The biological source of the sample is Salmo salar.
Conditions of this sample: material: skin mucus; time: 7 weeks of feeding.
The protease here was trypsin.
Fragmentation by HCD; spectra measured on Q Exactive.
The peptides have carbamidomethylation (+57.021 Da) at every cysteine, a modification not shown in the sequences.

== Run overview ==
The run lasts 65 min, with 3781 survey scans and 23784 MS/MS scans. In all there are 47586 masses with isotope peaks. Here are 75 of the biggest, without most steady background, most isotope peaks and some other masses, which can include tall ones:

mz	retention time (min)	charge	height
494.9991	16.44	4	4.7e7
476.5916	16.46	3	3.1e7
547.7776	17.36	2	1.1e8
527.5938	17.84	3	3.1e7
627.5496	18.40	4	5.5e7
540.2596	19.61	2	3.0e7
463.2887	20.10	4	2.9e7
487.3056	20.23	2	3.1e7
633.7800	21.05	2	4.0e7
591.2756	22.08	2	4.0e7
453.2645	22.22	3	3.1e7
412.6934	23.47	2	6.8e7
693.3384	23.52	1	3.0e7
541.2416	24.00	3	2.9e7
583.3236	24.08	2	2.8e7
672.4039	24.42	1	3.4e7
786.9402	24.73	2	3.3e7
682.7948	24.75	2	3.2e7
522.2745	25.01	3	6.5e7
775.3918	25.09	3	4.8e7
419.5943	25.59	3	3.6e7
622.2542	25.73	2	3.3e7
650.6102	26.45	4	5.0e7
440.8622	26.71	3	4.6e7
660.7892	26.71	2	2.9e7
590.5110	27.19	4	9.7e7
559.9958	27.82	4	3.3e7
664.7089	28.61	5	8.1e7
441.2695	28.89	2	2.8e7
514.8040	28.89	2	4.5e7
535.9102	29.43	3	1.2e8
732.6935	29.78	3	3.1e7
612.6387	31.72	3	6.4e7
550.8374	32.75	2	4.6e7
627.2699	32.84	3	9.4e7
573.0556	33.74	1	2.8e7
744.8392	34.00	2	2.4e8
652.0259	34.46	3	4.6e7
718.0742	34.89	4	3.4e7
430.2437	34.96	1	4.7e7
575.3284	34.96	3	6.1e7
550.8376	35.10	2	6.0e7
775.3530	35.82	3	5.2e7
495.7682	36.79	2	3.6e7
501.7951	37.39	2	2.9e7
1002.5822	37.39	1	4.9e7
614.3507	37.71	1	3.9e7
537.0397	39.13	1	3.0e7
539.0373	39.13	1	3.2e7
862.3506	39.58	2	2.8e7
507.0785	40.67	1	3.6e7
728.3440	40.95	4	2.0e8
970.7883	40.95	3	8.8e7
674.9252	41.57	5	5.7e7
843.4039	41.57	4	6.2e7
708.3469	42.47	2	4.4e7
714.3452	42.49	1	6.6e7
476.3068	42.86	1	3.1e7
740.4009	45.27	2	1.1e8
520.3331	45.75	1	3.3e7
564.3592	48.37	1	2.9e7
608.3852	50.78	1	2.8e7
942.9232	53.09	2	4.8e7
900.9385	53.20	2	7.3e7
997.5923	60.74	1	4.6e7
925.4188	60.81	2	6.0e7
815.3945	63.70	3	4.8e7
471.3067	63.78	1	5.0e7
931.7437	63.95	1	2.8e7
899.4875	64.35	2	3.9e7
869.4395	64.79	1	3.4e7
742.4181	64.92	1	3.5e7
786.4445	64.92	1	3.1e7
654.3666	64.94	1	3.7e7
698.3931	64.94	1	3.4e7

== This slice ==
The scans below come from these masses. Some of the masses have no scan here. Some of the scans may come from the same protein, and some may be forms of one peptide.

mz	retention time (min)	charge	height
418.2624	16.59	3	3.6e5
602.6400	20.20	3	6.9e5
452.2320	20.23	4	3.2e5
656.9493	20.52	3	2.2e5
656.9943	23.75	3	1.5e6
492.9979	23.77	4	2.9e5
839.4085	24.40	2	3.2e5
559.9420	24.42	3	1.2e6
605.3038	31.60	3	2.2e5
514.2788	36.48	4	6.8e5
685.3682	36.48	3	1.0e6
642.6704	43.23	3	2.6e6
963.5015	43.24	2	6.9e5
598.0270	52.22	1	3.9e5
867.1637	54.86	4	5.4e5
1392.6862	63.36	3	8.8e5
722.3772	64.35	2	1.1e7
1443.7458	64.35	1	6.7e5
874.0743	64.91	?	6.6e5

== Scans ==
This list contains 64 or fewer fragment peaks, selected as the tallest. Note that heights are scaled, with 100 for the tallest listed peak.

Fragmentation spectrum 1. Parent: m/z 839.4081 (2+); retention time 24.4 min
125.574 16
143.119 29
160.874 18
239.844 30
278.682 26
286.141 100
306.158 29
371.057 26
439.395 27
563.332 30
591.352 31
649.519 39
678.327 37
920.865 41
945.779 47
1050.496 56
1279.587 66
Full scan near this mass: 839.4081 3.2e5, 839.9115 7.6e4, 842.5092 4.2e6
First choice: AVDITQGSEVKDEMR, 90%
From: SH3 domain-binding glutamic acid-rich-like protein 3 (SH3L3, B5X6G0)
What each peak is: {"143.119": "a2", "286.141": "b3", "306.158": "y2", "678.327": "y5", "1050.496": "y9", "1279.587": "y11"}

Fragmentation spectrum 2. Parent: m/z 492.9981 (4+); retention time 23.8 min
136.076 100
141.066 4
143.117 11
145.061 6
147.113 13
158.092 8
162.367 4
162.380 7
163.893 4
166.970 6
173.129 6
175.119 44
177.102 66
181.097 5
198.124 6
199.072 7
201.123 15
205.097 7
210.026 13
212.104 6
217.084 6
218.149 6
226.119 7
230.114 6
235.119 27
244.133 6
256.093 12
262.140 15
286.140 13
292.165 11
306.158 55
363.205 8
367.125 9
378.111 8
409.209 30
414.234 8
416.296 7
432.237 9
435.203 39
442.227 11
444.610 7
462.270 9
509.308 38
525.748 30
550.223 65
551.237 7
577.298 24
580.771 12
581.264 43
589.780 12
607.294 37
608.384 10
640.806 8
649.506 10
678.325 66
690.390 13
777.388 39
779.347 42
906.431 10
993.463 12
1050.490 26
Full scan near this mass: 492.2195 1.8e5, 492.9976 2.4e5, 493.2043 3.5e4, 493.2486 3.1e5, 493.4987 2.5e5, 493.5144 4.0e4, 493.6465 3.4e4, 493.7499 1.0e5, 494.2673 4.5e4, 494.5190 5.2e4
Relative to scan 1, the neutral mass is about 291.16 Da heavier. The peaks in common include scan 1's y2, y5 and y9. Shifted by that mass: scan 1's b3 to 577.298 (b5 here).
First choice: YKAVDITQGSEVKDEMR, 99%
From: SH3 domain-binding glutamic acid-rich-like protein 3 (SH3L3, B5X6G0)
What each peak is: {"136.076": "imm. Y", "145.061": "int GS", "158.092": "y1-NH3", "175.119": "y1", "199.072": "int SE-H2O", "212.104": "int TQ-H2O", "217.084": "int SE", "230.114": "int TQ", "286.140": "int AVD", "292.165": "b2", "306.158": "y2", "363.205": "b3", "414.234": "int KAVD", "435.203": "y3", "462.270": "b4", "525.748": "y9^2+", "550.223": "y4", "577.298": "b5", "580.771": "y10-H2O^2+", "581.264": "y10-NH3^2+", "589.780": "y10^2+", "678.325": "y5", "690.390": "b6", "777.388": "y6", "906.431": "y7", "993.463": "y8", "1050.490": "y9"}

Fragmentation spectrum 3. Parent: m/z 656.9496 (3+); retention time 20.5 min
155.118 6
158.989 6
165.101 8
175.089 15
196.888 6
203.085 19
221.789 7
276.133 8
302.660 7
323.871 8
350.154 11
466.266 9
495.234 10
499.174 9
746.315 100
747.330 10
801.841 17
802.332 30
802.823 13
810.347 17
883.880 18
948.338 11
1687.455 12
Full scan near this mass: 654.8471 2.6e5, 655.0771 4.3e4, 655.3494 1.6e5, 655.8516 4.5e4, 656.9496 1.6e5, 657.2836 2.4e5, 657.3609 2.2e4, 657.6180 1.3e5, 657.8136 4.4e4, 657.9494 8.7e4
First choice: MAFQGSNEDEEEAARER, 90%
From: Non-muscle caldesmon-like isoform X3 (LOC106576070, A0A1S3MYU3)
What each peak is: {"175.089": "a2", "203.085": "b2", "276.133": "int FQ", "350.154": "b3", "495.234": "y8^2+", "746.315": "y13^2+", "801.841": "y14-NH3^2+", "810.347": "y14^2+", "883.880": "y15^2+"}

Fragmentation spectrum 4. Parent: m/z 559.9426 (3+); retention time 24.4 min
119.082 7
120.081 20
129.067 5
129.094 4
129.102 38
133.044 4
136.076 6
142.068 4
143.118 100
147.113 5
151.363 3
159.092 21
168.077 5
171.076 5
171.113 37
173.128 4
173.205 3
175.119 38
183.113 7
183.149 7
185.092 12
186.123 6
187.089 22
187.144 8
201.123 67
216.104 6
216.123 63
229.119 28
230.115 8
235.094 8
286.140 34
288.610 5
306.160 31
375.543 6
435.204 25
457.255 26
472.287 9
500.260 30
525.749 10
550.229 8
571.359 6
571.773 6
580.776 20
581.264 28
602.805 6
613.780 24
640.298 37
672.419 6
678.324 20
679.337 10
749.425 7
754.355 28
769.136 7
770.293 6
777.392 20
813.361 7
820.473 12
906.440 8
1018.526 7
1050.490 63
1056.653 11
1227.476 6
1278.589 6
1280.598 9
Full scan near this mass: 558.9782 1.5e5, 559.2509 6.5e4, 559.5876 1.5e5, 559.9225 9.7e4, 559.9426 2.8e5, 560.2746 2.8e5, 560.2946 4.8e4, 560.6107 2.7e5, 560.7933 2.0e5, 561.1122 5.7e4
Same neutral mass as scan 1, at another charge and at about the same time. Recurring here: that scan's b3, y2, y5 and y9.
First choice: AVDITQGSEVKDEMR, 99%
From: SH3 domain-binding glutamic acid-rich-like protein 3 (SH3L3, B5X6G0)
What each peak is: {"143.118": "a2", "171.113": "b2", "175.119": "y1", "201.123": "int DI-CO", "229.119": "int DI", "230.115": "int TQ", "286.140": "b3", "306.160": "y2", "435.204": "y3", "525.749": "y9^2+", "550.229": "y4", "580.776": "y10-H2O^2+", "581.264": "y10-NH3^2+", "640.298": "y11^2+", "678.324": "y5", "754.355": "y13^2+", "777.392": "y6", "906.440": "y7", "1050.490": "y9"}

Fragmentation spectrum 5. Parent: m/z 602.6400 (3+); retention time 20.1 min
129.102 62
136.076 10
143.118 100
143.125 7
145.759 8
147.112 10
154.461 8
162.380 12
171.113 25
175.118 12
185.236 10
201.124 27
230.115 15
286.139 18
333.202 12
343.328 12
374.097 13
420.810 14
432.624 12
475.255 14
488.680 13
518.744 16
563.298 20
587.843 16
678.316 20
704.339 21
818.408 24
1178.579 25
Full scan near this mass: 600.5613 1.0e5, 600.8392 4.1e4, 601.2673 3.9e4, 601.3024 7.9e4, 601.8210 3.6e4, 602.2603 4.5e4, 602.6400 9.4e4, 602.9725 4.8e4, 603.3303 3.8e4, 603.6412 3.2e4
Relative to scan 4, the neutral mass is about 128.09 Da heavier. Recurring here: that scan's b2 and b3. Shifted by that mass, divided by the ion's charge: scan 4's y3 to 563.298 (y4 here), y4 to 678.316 (y5 here), y9 to 1178.579 (y10 here), y11^2+ to 704.339 (y12^2+ here), y13^2+ to 818.408 (y14^2+ here).
First choice: AVDITQGSEVKDEMRK, 90%
From: SH3 domain-binding glutamic acid-rich-like protein 3 (SH3L3, B5X6G0)
What each peak is: {"129.102": "y1-H2O", "143.118": "a2", "147.112": "y1", "171.113": "b2", "230.115": "int TQ", "286.139": "b3", "563.298": "y4", "678.316": "y5", "704.339": "y12^2+", "818.408": "y14^2+", "1178.579": "y10"}

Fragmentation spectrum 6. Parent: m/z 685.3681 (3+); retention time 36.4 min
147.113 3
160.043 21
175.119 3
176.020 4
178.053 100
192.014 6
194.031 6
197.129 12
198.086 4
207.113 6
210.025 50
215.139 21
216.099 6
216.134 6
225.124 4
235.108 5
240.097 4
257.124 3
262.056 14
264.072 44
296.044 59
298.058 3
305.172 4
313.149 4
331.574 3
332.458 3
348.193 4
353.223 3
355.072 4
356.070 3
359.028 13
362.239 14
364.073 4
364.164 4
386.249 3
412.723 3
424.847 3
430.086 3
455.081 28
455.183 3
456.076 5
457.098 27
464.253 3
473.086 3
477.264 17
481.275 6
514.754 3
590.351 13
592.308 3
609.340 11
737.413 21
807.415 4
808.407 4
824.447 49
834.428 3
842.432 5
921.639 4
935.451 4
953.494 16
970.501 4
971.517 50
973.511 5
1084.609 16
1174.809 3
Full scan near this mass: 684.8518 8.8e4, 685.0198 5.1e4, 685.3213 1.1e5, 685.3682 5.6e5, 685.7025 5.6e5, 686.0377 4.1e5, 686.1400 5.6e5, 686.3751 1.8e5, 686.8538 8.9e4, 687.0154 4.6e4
First choice: ELKQQQSQIFSFLDSKK, 99%
From: SH3 domain-binding glutamic acid-rich-like protein 3 (SH3L3, B5X6G0)
What each peak is: {"147.113": "y1", "215.139": "a2", "225.124": "b2-H2O", "305.172": "b5-H2O^2+", "348.193": "int IFS", "353.223": "b3-H2O", "362.239": "y3", "412.723": "y7^2+", "477.264": "y4", "481.275": "b4-H2O", "590.351": "y5", "609.340": "b5-H2O", "737.413": "y6", "807.415": "y7-NH3", "824.447": "y7", "842.432": "b7", "953.494": "y8-H2O", "970.501": "b8", "971.517": "y8", "1084.609": "y9"}

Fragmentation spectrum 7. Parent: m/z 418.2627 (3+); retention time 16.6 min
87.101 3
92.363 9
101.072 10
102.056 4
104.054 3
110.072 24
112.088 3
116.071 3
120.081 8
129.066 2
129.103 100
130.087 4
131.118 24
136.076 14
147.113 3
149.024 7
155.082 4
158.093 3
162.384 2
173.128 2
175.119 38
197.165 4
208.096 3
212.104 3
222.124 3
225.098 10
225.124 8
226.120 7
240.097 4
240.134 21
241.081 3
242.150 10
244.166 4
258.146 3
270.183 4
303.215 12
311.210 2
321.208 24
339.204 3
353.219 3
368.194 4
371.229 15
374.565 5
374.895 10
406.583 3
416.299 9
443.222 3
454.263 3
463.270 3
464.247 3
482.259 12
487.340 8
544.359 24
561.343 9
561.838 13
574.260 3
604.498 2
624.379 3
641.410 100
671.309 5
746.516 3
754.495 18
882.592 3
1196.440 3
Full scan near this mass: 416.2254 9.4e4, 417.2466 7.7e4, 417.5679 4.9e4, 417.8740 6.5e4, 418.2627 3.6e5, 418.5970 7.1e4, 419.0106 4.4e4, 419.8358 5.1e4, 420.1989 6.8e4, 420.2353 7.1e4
First choice: LQEKLPGAIKR, 99%
From: Reticulon (LOC106608589, A0ABM3F2I1)
What each peak is: {"101.072": "imm. Q", "102.056": "imm. E", "112.088": "imm. R-NH3", "129.066": "int GA", "155.082": "int PG", "158.093": "y1-NH3", "175.119": "y1", "225.124": "b2-NH3", "226.120": "int PGA", "240.134": "int EK-H2O", "242.150": "b2", "258.146": "int EK", "303.215": "y2", "321.208": "y6^2+", "339.204": "int LPGA", "353.219": "int EKL-H2O", "371.229": "int EKL", "416.299": "y3", "482.259": "b4-NH3", "487.340": "y4", "544.359": "y5", "561.343": "y10-H2O^2+", "561.838": "y10-NH3^2+", "624.379": "y6-NH3", "641.410": "y6", "754.495": "y7", "882.592": "y8"}

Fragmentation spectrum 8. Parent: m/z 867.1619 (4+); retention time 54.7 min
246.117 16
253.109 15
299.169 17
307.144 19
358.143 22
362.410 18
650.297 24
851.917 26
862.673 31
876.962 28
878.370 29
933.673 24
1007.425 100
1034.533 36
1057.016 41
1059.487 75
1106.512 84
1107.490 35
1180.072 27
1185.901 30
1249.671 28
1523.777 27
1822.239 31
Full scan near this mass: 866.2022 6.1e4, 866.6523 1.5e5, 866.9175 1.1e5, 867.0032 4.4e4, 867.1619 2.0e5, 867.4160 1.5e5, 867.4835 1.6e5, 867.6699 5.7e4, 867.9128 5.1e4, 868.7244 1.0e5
First choice: KFMQDPMEVFVDDETKLTLHGLQQYYCK picked at isotope +2, 85%
From: RNA helicase (DDX39, B5XE76)
What each peak is: {"307.144": "y2", "358.143": "int PME", "650.297": "b5", "876.962": "y14^2+", "1007.425": "b8", "1059.487": "y8", "1106.512": "b9", "1523.777": "y12"}

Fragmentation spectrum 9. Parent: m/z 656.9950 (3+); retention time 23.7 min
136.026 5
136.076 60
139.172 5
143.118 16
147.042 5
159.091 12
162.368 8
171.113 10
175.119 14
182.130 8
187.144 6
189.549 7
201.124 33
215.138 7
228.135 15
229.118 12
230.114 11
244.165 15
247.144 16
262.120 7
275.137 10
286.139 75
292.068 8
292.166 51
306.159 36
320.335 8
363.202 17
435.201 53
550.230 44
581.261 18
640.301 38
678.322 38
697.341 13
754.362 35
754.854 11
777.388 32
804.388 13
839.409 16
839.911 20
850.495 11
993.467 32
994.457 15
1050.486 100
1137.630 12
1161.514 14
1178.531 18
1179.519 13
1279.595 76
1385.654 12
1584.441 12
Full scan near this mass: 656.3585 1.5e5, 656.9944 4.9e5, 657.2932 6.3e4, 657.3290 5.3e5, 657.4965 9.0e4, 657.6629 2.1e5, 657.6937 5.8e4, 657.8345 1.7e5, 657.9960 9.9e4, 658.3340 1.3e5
The same neutral mass as scan 2, at another charge and at about the same time. Shared peaks include scan 2's y1, y2, y3, y4, y5, y6, y8 and y9.
First choice: YKAVDITQGSEVKDEMR, 99%
From: SH3 domain-binding glutamic acid-rich-like protein 3 (SH3L3, B5X6G0)
What each peak is: {"136.076": "imm. Y", "143.118": "int AV-CO", "171.113": "int AV", "175.119": "y1", "187.144": "int IT-CO", "201.124": "int DI-CO", "215.138": "int IT", "229.118": "int DI", "230.114": "int TQ", "275.137": "b2-NH3", "286.139": "int AVD", "292.166": "b2", "306.159": "y2", "363.202": "b3", "435.201": "y3", "550.230": "y4", "581.261": "y10-NH3^2+", "640.301": "y11^2+", "678.322": "y5", "754.362": "y13^2+", "777.388": "y6", "839.409": "y15^2+", "839.911": "y15^2+ M+1", "993.467": "y8", "1050.486": "y9", "1161.514": "y10-NH3", "1279.595": "y11"}

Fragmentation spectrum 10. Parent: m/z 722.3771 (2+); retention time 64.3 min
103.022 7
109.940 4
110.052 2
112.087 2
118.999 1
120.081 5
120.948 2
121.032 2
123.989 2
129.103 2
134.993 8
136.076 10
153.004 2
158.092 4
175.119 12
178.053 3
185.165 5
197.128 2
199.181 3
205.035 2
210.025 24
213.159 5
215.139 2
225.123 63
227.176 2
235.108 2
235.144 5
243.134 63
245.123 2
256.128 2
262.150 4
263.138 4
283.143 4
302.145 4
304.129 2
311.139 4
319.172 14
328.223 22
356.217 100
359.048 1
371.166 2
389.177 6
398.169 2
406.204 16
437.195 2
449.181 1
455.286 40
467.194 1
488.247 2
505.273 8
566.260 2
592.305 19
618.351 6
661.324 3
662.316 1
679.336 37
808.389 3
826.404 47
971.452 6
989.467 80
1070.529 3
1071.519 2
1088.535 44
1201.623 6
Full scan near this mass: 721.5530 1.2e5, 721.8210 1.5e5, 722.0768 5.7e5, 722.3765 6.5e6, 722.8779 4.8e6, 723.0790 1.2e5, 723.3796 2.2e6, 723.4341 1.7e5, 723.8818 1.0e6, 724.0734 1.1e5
First choice: [Acetyl]-SIIVYFSSVSGSR, 99%
From: SH3 domain-binding glutamic acid-rich-like protein 3 (SH3L3, B5X6G0)
What each peak is: {"112.087": "imm. R-NH3", "120.081": "imm. F", "136.076": "imm. Y", "158.092": "y1-NH3", "175.119": "y1", "185.165": "int IV-CO", "199.181": "int II-CO", "213.159": "int IV", "215.139": "a2", "225.123": "b2-H2O", "227.176": "int II", "235.108": "int FS", "235.144": "int VY-CO", "243.134": "b2", "245.123": "y2-NH3", "262.150": "y2", "263.138": "int VY", "283.143": "int YF-CO", "302.145": "y3-NH3", "311.139": "int YF", "319.172": "y3", "328.223": "a3", "356.217": "b3", "389.177": "y4-NH3", "398.169": "int YFS", "406.204": "y4", "455.286": "b4", "488.247": "y5-NH3", "505.273": "y5", "592.305": "y6", "618.351": "b5", "661.324": "y7-H2O", "662.316": "y7-NH3", "679.336": "y7", "808.389": "y8-H2O", "826.404": "y8", "971.452": "y9-H2O", "989.467": "y9", "1070.529": "y10-H2O", "1071.519": "y10-NH3", "1088.535": "y10", "1201.623": "y11"}

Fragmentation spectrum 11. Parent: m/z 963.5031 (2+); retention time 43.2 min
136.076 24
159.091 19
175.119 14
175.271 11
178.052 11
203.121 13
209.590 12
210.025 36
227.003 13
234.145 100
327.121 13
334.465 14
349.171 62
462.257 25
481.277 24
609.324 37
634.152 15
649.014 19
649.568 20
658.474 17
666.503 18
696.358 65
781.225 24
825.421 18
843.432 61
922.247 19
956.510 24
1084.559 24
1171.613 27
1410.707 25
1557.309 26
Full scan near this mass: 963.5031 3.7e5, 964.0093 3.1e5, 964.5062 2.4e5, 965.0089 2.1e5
Relative to scan 6, this peptide measures about 128.09 Da lighter. Moved by the same mass: scan 6's y3 to 234.145 (y2 here), y4 to 349.171 (y3 here), y5 to 462.257 (y4 here), y6 to 609.324 (y5 here), y7 to 696.358 (y6 here).
First choice: ELKQQQSQIFSFLDSK, 99%
From: SH3 domain-binding glutamic acid-rich-like protein 3 (SH3L3, B5X6G0)
What each peak is: {"234.145": "y2", "349.171": "y3", "462.257": "y4", "481.277": "b4-H2O", "609.324": "y5", "696.358": "y6", "825.421": "b7-NH3", "843.432": "y7", "956.510": "y8", "1084.559": "y9", "1171.613": "y10", "1410.707": "y12-NH3"}

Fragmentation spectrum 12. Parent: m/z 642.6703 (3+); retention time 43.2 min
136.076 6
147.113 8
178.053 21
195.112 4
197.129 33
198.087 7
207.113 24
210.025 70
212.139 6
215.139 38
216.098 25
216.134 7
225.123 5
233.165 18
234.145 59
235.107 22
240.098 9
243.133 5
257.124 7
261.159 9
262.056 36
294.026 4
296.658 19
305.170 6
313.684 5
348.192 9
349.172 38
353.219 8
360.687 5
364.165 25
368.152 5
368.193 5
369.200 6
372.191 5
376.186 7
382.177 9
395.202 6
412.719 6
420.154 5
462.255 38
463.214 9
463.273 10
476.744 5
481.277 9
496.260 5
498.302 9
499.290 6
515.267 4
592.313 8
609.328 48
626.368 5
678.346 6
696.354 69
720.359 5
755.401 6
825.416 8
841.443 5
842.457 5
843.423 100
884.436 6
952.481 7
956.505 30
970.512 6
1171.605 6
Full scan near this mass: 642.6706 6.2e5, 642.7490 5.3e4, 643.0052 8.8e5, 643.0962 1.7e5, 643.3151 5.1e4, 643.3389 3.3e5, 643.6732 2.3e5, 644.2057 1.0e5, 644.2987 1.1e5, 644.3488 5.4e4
Same neutral mass as scan 11, at another charge and at about the same time. The peaks in common include that scan's y2, y3, y4, y5, y6, y7, y8 and y10.
First choice: ELKQQQSQIFSFLDSK, 99%
From: SH3 domain-binding glutamic acid-rich-like protein 3 (SH3L3, B5X6G0)
What each peak is: {"147.113": "y1", "198.087": "int QS-H2O", "207.113": "int FS-CO", "215.139": "a2", "216.098": "int QS", "216.134": "y2-H2O", "225.123": "b2-H2O", "233.165": "int IF-CO", "234.145": "y2", "235.107": "int FS", "243.133": "b2", "257.124": "int QQ", "261.159": "int IF", "296.658": "y5-NH3^2+", "305.170": "y5^2+", "348.192": "int IFS", "349.172": "y3", "353.219": "b3-H2O", "364.165": "int FSF-H2O", "369.200": "b6-H2O^2+", "376.186": "int FLD", "382.177": "int FSF", "412.719": "b7-H2O^2+", "462.255": "y4", "476.744": "b8-H2O^2+", "481.277": "b4-H2O", "498.302": "int LKQQ", "499.290": "b4", "609.328": "y5", "678.346": "y6-H2O", "696.354": "y6", "755.401": "b6", "825.416": "b7-NH3", "843.423": "y7", "952.481": "b8-H2O", "956.505": "y8", "970.512": "b8", "1171.605": "y10"}

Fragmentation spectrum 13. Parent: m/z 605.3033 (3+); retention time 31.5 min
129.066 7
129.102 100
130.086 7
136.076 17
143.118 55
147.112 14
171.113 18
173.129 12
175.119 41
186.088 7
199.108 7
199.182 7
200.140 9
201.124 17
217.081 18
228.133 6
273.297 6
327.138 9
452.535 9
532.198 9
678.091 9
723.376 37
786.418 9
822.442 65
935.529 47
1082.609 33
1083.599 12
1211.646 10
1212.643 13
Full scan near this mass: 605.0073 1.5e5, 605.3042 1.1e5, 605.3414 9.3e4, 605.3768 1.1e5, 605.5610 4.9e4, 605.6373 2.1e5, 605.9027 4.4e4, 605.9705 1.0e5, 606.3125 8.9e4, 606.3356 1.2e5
First choice: ISGESEEFIVEQYKR, 99%
From: DNA replication licensing factor MCM6 (MC6ZB, C0HAR3)
What each peak is: {"136.076": "imm. Y", "173.129": "a2", "175.119": "y1", "201.124": "b2", "217.081": "int ES", "723.376": "y5", "822.442": "y6", "935.529": "y7", "1082.609": "y8", "1211.646": "y9", "1212.643": "y9 M+1"}

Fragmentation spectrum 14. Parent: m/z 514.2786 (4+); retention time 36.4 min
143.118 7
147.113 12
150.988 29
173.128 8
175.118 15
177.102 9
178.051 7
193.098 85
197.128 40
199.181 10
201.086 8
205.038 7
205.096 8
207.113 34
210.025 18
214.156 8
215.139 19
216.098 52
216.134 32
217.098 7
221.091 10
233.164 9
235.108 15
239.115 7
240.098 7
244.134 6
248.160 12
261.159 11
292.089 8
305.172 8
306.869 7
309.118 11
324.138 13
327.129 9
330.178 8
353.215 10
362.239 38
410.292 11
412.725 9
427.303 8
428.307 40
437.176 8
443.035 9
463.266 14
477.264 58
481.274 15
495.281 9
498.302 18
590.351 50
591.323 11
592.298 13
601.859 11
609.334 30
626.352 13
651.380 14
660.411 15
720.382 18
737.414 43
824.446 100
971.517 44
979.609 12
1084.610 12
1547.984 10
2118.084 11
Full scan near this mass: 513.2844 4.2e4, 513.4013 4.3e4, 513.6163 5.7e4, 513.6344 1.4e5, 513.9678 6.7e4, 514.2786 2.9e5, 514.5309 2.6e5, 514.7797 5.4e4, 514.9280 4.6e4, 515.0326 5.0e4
The same neutral mass as scan 6, in a different charge state and at about the same time. Shared peaks include that scan's y3, y4, y5, y6, y7, y7^2+, y8 and y9.
First choice: ELKQQQSQIFSFLDSKK, 99%
From: SH3 domain-binding glutamic acid-rich-like protein 3 (SH3L3, B5X6G0)
What each peak is: {"147.113": "y1", "215.139": "a2", "305.172": "b5-H2O^2+", "353.215": "b3-H2O", "362.239": "y3", "412.725": "y7^2+", "477.264": "y4", "481.274": "b4-H2O", "498.302": "int LKQQ", "590.351": "y5", "609.334": "b5-H2O", "720.382": "y6-NH3", "737.414": "y6", "824.446": "y7", "971.517": "y8", "1084.610": "y9"}

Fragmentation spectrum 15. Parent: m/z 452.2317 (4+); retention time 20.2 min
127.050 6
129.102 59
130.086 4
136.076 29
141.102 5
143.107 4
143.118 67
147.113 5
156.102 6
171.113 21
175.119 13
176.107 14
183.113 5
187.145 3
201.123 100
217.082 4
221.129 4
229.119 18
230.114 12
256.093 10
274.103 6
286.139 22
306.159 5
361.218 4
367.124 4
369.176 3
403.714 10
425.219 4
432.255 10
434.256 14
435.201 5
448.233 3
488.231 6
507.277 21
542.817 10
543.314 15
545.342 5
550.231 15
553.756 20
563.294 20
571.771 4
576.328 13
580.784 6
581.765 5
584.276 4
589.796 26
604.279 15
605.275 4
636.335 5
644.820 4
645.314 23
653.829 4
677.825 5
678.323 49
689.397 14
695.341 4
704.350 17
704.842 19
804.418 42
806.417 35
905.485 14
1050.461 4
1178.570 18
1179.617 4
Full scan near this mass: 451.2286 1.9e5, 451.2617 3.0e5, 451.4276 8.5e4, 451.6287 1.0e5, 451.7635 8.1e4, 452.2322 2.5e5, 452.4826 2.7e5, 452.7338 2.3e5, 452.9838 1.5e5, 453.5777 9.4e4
The same neutral mass as scan 5, in a different charge state and at about the same time. Shared peaks include that scan's b2, b3, y1, y4, y5, y10 and y12^2+.
First choice: AVDITQGSEVKDEMRK, 99%
From: SH3 domain-binding glutamic acid-rich-like protein 3 (SH3L3, B5X6G0)
What each peak is: {"129.102": "y1-H2O", "130.086": "y1-NH3", "143.118": "a2", "147.113": "y1", "171.113": "b2", "256.093": "int GSE-H2O", "274.103": "int GSE", "286.139": "b3", "403.714": "y6^2+", "434.256": "y3", "563.294": "y4", "580.784": "y10-H2O^2+", "589.796": "y10^2+", "644.820": "y11-H2O^2+", "645.314": "y11-NH3^2+", "653.829": "y11^2+", "677.825": "b13-H2O^2+", "678.323": "y5", "695.341": "y12-H2O^2+", "704.350": "y12^2+", "806.417": "y6", "905.485": "y7", "1178.570": "y10"}

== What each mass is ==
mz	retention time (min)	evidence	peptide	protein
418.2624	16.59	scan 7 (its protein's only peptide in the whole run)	LQEKLPGAIKR	Reticulon (A0ABM3F2I1) (rests on one peptide)
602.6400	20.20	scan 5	AVDITQGSEVKDEMRK	SH3L3
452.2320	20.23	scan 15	AVDITQGSEVKDEMRK	SH3L3
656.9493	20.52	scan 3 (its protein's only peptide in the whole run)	MAFQGSNEDEEEAARER	Non-muscle caldesmon-like isoform X3 (A0A1S3MYU3) (rests on one peptide)
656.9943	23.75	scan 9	YKAVDITQGSEVKDEMR	SH3L3
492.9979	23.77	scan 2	YKAVDITQGSEVKDEMR	SH3L3
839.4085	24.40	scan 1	AVDITQGSEVKDEMR	SH3L3
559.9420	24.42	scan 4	AVDITQGSEVKDEMR	SH3L3
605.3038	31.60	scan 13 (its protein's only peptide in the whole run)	ISGESEEFIVEQYKR	MC6ZB (rests on one peptide)
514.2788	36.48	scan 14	ELKQQQSQIFSFLDSKK	SH3L3
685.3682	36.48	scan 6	ELKQQQSQIFSFLDSKK	SH3L3
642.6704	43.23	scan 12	ELKQQQSQIFSFLDSK	SH3L3
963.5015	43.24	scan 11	ELKQQQSQIFSFLDSK	SH3L3
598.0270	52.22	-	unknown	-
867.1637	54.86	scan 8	KFMQDPMEVFVDDETKLTLHGLQQYYCK picked at isotope +2	DDX39
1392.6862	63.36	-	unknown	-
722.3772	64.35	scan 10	[Acetyl]-SIIVYFSSVSGSR	SH3L3
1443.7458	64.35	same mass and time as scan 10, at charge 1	[Acetyl]-SIIVYFSSVSGSR	SH3L3
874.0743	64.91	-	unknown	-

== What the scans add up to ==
- Scans 1, 2, 4, 5, 6, 9, 10, 11, 12, 14 and 15: 6 peptides of SH3 domain-binding glutamic acid-rich-like protein 3 (SH3L3, B5X6G0). These scans cover residues 2-31 and 34-51 of its 91 residues.